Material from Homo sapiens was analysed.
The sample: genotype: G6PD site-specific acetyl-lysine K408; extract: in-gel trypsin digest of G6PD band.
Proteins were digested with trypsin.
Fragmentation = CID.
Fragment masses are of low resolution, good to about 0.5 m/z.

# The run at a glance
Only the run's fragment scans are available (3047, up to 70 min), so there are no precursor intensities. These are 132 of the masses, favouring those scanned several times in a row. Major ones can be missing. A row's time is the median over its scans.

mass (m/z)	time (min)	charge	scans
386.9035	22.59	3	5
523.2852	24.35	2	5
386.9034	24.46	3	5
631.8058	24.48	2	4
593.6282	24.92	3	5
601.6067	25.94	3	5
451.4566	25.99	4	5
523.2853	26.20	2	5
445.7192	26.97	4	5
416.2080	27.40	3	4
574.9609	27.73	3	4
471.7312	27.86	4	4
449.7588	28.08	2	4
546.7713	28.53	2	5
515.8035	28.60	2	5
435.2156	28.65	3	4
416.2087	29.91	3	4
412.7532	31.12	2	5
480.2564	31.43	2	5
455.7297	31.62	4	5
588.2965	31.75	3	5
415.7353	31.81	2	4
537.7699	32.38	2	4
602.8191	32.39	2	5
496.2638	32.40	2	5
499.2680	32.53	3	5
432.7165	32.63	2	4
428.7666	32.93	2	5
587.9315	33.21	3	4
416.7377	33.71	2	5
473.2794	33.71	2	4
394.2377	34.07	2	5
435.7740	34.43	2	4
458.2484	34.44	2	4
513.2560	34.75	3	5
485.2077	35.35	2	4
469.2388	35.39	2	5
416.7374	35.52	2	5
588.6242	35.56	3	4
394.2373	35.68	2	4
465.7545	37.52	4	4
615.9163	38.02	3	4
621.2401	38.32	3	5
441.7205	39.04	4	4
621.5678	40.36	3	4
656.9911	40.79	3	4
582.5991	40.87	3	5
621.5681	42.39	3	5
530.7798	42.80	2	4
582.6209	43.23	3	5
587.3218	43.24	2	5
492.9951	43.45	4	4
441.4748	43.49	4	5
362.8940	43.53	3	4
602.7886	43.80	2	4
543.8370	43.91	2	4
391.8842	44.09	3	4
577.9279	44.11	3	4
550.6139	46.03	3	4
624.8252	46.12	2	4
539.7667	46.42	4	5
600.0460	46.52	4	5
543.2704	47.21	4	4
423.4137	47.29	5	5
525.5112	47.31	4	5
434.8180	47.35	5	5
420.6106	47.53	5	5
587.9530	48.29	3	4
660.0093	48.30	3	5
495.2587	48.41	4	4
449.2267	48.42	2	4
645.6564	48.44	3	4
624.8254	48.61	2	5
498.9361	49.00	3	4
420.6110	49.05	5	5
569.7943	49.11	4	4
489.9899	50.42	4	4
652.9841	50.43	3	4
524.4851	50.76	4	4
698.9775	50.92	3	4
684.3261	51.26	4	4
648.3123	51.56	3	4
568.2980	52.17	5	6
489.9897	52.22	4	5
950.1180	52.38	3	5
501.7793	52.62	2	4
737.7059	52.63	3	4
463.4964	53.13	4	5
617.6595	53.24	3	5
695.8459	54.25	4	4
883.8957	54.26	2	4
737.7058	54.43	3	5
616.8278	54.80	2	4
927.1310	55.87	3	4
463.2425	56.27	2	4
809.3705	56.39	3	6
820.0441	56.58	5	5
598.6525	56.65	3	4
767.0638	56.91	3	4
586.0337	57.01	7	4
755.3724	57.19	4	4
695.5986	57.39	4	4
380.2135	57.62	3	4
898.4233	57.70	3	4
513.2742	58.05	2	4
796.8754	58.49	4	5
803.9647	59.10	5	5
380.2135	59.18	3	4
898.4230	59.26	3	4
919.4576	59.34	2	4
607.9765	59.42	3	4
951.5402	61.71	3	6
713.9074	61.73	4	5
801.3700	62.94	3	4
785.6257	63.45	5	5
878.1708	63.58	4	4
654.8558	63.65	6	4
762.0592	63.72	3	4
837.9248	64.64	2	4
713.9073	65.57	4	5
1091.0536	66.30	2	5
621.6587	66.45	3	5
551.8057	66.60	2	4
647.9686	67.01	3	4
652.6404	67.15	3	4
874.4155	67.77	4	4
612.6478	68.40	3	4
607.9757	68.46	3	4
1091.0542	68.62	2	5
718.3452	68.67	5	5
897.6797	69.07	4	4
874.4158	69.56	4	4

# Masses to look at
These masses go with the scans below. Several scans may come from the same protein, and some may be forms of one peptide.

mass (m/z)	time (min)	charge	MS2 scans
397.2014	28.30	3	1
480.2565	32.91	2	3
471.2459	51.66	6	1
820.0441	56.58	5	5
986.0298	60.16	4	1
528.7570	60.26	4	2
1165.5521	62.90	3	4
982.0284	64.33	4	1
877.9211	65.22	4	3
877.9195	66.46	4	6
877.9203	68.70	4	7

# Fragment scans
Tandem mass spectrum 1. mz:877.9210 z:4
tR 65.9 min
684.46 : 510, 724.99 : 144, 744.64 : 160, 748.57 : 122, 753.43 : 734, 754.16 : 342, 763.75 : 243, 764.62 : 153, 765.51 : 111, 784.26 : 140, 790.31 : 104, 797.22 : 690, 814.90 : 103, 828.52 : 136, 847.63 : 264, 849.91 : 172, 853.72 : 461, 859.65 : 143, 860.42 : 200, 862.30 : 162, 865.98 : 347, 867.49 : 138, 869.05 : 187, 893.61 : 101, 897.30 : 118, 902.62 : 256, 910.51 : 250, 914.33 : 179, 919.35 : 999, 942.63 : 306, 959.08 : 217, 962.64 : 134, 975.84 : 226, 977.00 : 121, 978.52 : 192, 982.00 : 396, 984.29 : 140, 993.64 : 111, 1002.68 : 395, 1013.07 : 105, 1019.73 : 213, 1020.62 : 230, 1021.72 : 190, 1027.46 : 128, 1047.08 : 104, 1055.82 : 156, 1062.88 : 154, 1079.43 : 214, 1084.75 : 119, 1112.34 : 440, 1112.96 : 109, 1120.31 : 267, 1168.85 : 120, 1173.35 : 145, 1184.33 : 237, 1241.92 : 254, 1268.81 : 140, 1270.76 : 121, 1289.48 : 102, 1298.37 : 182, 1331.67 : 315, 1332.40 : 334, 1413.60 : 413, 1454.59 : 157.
Match: AEGSDVANAVLDGADC[+71.0371]IMLSGETAKGDYPLEAVR (0.85)
Source protein: Pyruvate kinase PKM (PKM, P14618)
Interpreted peaks:
m/z 684.46: y6
m/z 847.63: y7 +Y
m/z 962.64: y8 +D
m/z 753.43: y14^2
m/z 853.72: y16^2 +LS
m/z 919.35: y17^2 +M
m/z 975.84: y18^2 +I
m/z 1062.88: y19^2 +C[+71.0371]
m/z 1120.31: y20^2 +D
m/z 1184.33: y22^2 +GA
m/z 1241.92: y23^2 +D
m/z 1298.37: y24^2 +L
m/z 865.98: y24^3
m/z 914.33: b10
m/z 1027.46: b11 +L
m/z 1270.76: b14 +DGA
m/z 902.62: b18^2
m/z 959.08: b19^2 +L
m/z 1002.68: b20^2 +S
m/z 1331.67: b27^2
m/z 1413.60: b28^2 +Y
m/z 993.64: b20-H2O^2
m/z 797.22: y15^2 or b9-H2O

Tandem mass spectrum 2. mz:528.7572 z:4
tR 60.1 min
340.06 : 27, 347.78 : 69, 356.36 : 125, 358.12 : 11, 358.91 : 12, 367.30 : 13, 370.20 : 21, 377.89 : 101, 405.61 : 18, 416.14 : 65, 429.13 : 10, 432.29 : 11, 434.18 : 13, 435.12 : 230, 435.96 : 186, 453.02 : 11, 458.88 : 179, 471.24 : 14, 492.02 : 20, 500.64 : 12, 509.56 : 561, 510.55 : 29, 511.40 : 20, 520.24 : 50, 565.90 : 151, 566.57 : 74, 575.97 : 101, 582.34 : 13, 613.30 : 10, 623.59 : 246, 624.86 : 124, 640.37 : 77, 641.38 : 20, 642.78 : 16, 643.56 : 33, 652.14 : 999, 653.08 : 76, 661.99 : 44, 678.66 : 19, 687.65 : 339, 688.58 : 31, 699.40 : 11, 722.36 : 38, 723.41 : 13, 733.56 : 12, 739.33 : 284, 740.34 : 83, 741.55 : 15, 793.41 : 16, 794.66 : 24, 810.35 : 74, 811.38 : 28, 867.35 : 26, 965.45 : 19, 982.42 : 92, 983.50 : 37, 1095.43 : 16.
Match: ELHEAHPWFEFLVQC[+71.0371]R (0.30)
Source protein: Spatacsin (SPG11, Q96JI7), if the peptide is right
Interpreted peaks:
m/z 509.56: b4
m/z 982.42: b8-H2O
m/z 510.55: b4 isotope
m/z 983.50: b8-H2O isotope

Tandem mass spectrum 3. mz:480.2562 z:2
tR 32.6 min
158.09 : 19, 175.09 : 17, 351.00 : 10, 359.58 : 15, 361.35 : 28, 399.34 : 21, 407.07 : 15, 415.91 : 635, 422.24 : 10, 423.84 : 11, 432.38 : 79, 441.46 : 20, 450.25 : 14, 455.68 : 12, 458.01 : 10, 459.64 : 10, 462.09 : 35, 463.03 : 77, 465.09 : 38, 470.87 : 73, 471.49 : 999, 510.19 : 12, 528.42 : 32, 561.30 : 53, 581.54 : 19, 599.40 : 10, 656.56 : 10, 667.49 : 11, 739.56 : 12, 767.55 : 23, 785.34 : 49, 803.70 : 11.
Match: ELREAWR (0.99)
Source protein: Glucose-6-phosphate 1-dehydrogenase (G6PD, P11413)
Interpreted peaks:
m/z 361.35: y2 +WR
m/z 432.38: y3 +A
m/z 561.30: y4 +E
m/z 415.91: y6^2 +LR
m/z 399.34: b3 +ELR
m/z 528.42: b4 +E
m/z 785.34: b6 +AW
m/z 767.55: b6-H2O
m/z 471.49: precursor-H2O^2

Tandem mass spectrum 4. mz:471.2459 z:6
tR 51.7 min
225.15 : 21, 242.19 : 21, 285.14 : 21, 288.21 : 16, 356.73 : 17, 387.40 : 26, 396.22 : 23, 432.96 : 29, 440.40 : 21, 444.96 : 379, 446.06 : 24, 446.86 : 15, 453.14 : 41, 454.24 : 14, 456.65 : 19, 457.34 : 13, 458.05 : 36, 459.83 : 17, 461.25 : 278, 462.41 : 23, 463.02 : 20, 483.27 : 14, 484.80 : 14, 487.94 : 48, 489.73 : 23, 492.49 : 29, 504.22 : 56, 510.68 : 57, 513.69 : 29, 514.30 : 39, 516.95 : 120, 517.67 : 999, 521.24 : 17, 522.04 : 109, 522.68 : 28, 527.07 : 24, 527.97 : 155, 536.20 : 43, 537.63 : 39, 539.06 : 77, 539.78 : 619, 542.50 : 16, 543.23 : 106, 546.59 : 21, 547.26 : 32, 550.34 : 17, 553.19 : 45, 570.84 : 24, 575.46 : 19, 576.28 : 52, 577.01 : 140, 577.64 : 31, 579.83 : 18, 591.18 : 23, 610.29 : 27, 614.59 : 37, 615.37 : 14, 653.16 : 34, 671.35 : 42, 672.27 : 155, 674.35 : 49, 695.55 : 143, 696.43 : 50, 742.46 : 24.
Match: unknown

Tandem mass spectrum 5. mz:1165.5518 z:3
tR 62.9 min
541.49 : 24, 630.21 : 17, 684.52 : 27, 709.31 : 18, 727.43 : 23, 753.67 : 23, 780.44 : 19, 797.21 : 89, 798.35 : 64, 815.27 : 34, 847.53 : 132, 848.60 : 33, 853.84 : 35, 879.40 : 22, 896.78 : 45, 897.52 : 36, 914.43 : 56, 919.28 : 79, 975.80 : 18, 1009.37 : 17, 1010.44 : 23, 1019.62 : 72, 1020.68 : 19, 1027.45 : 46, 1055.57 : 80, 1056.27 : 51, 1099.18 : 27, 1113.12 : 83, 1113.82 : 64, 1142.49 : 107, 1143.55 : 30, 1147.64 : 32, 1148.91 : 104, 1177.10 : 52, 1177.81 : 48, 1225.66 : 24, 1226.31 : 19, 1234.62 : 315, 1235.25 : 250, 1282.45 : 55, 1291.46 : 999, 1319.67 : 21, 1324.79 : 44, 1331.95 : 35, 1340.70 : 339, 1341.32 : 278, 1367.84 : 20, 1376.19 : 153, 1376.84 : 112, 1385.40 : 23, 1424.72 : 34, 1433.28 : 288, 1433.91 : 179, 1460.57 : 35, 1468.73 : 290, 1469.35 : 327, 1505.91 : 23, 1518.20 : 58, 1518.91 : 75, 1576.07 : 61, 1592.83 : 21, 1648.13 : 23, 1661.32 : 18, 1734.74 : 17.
Against scan 1, the neutral mass is about 14.02 Da lighter. Shared peaks include that scan's b10, b11, y6, y7 and y17^2. Moved by the same mass, divided by the ion's charge: that scan's b27^2 to 1324.79, y19^2 to 1055.57, y20^2 to 1113.12, y22^2 to 1177.10, y23^2 to 1234.62.
Match: AEGSDVANAVLDGADC[+57.0215]IMLSGETAKGDYPLEAVR (0.99)
Source protein: Pyruvate kinase PKM (PKM, P14618)
Interpreted peaks:
m/z 684.52: y6
m/z 847.53: y7 +Y
m/z 1019.62: y9 +GD
m/z 1147.64: y10 +K
m/z 1319.67: y12 +TA
m/z 1505.91: y14 +GE
m/z 1592.83: y15 +S
m/z 919.28: y17^2 +ML
m/z 1055.57: y19^2 +C[+57.0215]I
m/z 1113.12: y20^2 +D
m/z 1148.91: y21^2 +A
m/z 1177.10: y22^2 +G
m/z 1234.62: y23^2 +D
m/z 1291.46: y24^2 +L
m/z 1340.70: y25^2 +V
m/z 1376.19: y26^2 +A
m/z 1433.28: y27^2 +N
m/z 1468.73: y28^2 +A
m/z 1518.20: y29^2 +V
m/z 1648.13: y32^2 +GSD
m/z 630.21: b7
m/z 815.27: b9 +NA
m/z 914.43: b10 +V
m/z 1027.45: b11 +L
m/z 1142.49: b12 +D
m/z 1324.79: b27^2
m/z 1225.66: y23-H2O^2
m/z 897.52: b10-NH3
m/z 1010.44: b11-NH3
m/z 797.21: y15^2 or b9-H2O
m/z 848.60: y7 isotope
m/z 1020.68: y9 isotope
m/z 1143.55: b12 isotope

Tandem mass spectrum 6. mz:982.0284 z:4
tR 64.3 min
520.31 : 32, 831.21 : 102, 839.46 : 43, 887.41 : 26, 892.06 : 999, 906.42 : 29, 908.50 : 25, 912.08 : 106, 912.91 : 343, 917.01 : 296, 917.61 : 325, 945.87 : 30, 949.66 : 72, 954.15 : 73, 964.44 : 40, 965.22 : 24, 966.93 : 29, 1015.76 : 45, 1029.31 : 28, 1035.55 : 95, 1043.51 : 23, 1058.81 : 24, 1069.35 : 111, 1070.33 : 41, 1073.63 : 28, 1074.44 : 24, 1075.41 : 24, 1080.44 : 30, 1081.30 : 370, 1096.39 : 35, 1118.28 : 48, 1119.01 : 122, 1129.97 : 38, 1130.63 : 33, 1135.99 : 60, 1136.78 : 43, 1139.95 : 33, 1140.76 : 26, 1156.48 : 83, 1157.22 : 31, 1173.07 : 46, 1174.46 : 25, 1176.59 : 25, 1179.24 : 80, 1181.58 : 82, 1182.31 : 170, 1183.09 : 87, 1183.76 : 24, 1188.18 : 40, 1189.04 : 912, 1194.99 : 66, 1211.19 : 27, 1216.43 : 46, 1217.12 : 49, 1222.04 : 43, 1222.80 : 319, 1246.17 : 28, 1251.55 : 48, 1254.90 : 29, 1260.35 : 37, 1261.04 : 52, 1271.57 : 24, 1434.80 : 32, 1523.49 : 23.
Match: IFTPLLHQIELEKPKPIPYIYGSRGPTEADELMK selected as M+1 (0.65)
Source protein: Glucose-6-phosphate 1-dehydrogenase (G6PD, P11413), if the peptide is right
Interpreted peaks:
m/z 520.31: y4
m/z 1069.35: y19^2
m/z 1181.58: y21^2 +PK
m/z 1434.80: b12

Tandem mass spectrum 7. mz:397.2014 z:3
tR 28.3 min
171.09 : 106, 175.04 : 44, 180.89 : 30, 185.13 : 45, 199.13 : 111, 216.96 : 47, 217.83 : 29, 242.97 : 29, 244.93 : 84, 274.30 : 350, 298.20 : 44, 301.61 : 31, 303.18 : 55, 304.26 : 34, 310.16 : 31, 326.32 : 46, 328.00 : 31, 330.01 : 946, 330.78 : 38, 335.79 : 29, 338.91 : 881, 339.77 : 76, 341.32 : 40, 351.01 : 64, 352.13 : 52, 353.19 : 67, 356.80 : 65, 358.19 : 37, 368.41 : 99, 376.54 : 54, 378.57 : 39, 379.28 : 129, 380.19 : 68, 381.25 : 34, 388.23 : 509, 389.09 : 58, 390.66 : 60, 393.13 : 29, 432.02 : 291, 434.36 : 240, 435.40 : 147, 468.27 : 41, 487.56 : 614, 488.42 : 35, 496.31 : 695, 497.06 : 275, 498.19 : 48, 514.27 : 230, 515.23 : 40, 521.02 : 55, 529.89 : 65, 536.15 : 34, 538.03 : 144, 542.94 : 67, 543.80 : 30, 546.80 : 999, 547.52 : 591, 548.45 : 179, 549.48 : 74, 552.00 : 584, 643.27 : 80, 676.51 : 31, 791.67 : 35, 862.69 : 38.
Match: PTEADELMKR (0.99)
Source protein: Glucose-6-phosphate 1-dehydrogenase (G6PD, P11413)
Interpreted peaks:
m/z 303.18: y2 +KR
m/z 434.36: y3 +M
m/z 547.52: y4 +L
m/z 274.30: y4^2
m/z 676.51: y5 +E
m/z 338.91: y5^2
m/z 432.02: y7^2 +AD
m/z 496.31: y8^2 +E
m/z 546.80: y9^2 +T
m/z 199.13: b2 +PT
m/z 514.27: b5 +EAD
m/z 643.27: b6 +E
m/z 538.03: y9-H2O^2
m/z 310.16: b3-H2O
m/z 171.09: a2
m/z 515.23: b5 isotope
m/z 548.45: y4 isotope

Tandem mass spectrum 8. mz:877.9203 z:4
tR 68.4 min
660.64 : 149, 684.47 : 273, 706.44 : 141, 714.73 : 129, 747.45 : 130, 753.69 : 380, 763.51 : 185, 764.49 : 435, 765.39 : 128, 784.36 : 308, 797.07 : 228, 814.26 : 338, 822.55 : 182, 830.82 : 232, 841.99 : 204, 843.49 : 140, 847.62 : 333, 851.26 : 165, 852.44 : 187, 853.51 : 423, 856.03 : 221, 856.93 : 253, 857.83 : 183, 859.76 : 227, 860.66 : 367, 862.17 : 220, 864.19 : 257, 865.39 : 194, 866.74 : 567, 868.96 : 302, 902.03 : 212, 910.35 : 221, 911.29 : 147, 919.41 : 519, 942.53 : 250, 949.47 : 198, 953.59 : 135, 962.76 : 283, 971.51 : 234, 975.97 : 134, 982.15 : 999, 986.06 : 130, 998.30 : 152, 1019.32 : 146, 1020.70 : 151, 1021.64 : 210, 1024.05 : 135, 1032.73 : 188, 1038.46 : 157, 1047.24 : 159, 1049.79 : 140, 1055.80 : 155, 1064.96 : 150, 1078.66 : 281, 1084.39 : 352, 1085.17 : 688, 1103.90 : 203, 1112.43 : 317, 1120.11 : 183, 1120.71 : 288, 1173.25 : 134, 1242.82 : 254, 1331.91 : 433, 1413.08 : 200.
Match: no peptide assigned

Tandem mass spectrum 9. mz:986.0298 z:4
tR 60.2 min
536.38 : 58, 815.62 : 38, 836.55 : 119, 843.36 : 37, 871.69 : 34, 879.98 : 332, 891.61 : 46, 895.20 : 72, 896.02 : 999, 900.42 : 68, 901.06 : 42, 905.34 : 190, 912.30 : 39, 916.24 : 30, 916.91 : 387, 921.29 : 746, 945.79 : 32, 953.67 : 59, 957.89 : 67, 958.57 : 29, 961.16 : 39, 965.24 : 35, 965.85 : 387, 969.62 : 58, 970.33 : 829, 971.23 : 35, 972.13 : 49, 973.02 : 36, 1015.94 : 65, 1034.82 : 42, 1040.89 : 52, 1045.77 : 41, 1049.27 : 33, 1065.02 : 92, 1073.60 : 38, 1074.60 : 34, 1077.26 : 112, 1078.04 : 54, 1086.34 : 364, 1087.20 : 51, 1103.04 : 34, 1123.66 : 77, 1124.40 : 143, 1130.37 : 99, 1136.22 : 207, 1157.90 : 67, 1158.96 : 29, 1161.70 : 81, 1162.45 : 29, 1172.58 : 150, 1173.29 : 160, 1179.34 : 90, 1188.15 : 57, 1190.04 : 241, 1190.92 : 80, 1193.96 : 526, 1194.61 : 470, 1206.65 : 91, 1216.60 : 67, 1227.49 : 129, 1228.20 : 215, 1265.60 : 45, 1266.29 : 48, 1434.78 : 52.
Match: IFTPLLHQIELEKPKPIPYIYGSRGPTEADELM[+15.9949]K selected as M+1 (0.80)
Source protein: Glucose-6-phosphate 1-dehydrogenase (G6PD, P11413), if the peptide is right
Interpreted peaks:
m/z 536.38: y4
m/z 972.13: y17^2
m/z 1077.26: y19^2 +PI
m/z 1190.04: y21^2 +PK
m/z 836.55: y22^3 +K
m/z 916.91: y24^3 +LE
m/z 1086.34: y28^3
m/z 1161.70: y30^3 +LL
m/z 1193.96: y31^3 +P
m/z 1227.49: y32^3 +T
m/z 1434.78: b12

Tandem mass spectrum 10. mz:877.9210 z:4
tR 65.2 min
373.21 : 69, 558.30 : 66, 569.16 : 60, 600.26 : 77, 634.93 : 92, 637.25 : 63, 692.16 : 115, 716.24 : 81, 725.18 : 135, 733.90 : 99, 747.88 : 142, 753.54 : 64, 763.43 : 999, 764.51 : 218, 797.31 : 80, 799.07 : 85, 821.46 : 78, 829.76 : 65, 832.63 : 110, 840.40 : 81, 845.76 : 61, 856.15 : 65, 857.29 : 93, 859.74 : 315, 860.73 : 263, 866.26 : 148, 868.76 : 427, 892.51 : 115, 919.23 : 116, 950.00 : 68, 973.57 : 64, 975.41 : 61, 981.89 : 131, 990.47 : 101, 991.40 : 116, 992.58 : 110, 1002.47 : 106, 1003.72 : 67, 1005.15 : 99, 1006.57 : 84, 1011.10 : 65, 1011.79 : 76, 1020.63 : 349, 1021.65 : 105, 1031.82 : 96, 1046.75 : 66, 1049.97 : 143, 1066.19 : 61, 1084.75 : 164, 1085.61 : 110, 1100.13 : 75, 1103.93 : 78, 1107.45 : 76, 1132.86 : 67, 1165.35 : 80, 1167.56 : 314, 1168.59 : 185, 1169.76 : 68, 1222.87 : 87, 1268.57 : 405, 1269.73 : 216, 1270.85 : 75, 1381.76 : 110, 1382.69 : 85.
Match: no confident match

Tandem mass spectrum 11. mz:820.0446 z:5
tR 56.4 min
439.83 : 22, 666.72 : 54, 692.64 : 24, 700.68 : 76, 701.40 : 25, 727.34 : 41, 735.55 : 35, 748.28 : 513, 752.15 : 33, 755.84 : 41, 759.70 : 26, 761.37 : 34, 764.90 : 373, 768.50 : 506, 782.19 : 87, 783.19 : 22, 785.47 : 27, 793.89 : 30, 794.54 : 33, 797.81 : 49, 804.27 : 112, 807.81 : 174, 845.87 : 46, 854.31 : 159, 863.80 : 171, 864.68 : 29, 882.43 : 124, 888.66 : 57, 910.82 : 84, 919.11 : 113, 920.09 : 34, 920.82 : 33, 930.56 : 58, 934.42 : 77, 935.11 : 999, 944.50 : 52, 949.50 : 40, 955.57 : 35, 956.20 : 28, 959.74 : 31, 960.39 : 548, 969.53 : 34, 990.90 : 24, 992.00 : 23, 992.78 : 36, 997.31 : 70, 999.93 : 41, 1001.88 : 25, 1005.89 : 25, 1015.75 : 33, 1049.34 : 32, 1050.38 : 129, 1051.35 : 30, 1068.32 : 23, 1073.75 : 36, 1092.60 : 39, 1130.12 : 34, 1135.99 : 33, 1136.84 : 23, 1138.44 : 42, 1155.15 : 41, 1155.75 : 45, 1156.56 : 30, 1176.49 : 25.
Match: IFTPLLHQIELEKPKPIPYIYGSRGPTEADELM[+15.9949]KR (0.90)
Source protein: Glucose-6-phosphate 1-dehydrogenase (G6PD, P11413)
Interpreted peaks:
m/z 863.80: y15^2
m/z 1050.38: y18^2 +PYI
m/z 1155.15: y20^2 +PI
m/z 782.19: b13^2 or y14^2

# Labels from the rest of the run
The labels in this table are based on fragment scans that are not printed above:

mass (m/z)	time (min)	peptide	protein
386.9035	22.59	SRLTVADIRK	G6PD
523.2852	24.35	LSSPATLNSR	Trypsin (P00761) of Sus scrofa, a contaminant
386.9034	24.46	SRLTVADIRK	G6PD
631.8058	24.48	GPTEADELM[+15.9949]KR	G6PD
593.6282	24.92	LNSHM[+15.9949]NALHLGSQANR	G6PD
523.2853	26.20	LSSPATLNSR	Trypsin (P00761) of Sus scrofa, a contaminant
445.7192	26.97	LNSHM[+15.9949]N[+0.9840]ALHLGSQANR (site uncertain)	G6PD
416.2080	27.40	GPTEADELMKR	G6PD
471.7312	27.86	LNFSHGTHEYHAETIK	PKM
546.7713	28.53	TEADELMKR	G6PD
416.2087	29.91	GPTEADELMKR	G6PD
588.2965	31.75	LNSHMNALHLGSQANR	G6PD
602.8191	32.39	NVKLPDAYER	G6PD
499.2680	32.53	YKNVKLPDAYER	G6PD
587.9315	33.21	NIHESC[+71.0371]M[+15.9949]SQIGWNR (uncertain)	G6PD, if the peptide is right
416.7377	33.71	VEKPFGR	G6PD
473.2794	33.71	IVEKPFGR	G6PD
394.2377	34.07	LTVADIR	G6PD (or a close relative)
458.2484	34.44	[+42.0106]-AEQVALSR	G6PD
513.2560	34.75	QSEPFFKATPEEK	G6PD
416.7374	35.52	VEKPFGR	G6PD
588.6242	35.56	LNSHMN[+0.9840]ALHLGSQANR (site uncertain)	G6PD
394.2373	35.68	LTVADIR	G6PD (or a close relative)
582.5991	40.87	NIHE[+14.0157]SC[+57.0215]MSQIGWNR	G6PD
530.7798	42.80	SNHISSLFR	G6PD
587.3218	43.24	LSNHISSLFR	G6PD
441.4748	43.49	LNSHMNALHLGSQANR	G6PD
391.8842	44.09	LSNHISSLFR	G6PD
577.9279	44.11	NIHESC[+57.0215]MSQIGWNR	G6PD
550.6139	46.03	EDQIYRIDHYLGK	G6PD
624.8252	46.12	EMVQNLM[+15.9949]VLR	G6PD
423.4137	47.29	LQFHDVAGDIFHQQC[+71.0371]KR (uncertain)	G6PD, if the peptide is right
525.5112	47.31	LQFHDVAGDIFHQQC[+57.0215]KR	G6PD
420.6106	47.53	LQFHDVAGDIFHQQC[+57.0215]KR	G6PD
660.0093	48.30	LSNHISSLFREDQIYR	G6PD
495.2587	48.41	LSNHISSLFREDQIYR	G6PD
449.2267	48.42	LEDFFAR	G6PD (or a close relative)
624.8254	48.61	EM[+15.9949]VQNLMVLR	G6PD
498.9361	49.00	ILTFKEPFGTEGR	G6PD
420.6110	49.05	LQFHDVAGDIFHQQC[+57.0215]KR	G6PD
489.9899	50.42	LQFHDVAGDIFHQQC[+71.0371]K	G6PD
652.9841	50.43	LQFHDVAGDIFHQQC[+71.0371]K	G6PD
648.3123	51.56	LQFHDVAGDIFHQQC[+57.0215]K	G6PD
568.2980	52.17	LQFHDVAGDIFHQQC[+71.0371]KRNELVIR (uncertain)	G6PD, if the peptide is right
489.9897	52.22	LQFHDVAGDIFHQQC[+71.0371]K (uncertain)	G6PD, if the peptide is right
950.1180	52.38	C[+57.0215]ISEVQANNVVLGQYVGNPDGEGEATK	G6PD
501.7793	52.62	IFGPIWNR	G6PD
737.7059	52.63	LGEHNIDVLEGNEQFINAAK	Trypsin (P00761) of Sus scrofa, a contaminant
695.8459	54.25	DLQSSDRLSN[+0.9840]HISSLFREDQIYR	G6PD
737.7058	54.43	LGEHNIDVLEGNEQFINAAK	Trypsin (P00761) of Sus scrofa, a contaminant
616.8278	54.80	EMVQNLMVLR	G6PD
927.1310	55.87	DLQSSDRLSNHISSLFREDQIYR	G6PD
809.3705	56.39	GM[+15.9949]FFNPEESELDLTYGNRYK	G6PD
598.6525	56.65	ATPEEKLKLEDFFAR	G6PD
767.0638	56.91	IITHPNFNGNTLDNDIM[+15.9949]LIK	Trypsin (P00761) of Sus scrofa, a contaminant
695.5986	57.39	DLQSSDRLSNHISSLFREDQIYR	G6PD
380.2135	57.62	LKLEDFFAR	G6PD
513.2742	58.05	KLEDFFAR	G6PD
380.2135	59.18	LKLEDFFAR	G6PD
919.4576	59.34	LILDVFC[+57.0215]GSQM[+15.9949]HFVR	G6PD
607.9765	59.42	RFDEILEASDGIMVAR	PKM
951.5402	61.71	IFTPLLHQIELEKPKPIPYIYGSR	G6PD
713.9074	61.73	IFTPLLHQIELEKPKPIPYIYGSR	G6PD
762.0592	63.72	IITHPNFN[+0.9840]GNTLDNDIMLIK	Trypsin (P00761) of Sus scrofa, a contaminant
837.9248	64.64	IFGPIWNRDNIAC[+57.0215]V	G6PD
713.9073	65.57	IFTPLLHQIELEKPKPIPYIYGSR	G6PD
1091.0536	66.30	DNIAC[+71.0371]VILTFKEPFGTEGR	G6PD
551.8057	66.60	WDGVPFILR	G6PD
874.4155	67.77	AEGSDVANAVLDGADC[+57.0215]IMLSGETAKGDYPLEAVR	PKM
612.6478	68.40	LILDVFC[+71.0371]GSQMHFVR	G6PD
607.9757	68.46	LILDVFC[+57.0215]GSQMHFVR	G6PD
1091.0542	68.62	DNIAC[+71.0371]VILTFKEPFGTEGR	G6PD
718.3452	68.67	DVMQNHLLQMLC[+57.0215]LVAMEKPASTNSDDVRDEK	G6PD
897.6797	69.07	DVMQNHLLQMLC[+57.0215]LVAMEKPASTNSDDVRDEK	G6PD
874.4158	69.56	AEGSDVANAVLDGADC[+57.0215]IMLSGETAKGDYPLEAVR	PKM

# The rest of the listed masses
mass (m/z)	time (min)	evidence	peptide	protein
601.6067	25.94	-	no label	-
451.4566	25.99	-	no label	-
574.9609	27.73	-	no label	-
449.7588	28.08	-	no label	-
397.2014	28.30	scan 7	PTEADELMKR	G6PD
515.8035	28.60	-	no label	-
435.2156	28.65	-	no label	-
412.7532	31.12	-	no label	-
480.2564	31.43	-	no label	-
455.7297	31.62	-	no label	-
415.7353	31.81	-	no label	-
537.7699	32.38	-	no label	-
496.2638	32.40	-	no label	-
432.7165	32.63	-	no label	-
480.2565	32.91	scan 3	ELREAWR	G6PD
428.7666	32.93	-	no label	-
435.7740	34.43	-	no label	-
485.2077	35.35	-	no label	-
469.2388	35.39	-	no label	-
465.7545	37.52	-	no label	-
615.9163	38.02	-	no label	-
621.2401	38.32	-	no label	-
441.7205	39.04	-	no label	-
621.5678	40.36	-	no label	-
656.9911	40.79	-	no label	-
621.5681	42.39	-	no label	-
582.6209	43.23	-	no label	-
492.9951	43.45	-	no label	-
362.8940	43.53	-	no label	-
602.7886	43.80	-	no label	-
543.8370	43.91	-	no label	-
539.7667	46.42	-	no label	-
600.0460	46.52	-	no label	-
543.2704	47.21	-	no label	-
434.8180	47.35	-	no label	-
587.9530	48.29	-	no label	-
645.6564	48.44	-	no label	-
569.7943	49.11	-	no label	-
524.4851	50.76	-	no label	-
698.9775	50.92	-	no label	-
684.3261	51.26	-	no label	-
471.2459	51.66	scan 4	no label	-
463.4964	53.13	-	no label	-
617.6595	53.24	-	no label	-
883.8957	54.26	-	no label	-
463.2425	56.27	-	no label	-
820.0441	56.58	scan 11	IFTPLLHQIELEKPKPIPYIYGSRGPTEADELM[+15.9949]KR	G6PD
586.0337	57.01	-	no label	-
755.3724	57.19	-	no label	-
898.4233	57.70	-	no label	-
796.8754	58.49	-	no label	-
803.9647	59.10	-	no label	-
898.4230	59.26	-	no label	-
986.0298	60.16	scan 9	IFTPLLHQIELEKPKPIPYIYGSRGPTEADELM[+15.9949]K selected as M+1 (uncertain)	G6PD, if the peptide is right
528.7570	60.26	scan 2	ELHEAHPWFEFLVQC[+71.0371]R (only a guess)	SPG11, if the peptide is right
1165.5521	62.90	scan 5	AEGSDVANAVLDGADC[+57.0215]IMLSGETAKGDYPLEAVR	PKM
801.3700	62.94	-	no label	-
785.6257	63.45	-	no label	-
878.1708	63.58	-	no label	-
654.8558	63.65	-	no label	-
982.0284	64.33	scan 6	IFTPLLHQIELEKPKPIPYIYGSRGPTEADELMK selected as M+1 (uncertain)	G6PD, if the peptide is right
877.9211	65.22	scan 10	no label	-
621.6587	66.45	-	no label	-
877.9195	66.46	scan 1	AEGSDVANAVLDGADC[+71.0371]IMLSGETAKGDYPLEAVR	PKM
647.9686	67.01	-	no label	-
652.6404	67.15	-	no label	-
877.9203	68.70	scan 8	no label	-

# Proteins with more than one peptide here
- Scans 3, 7 and 11: 3 peptides of Glucose-6-phosphate 1-dehydrogenase (G6PD, P11413). These scans cover residues 457-498 of its 515 residues. Scans 6 and 9 may belong here too.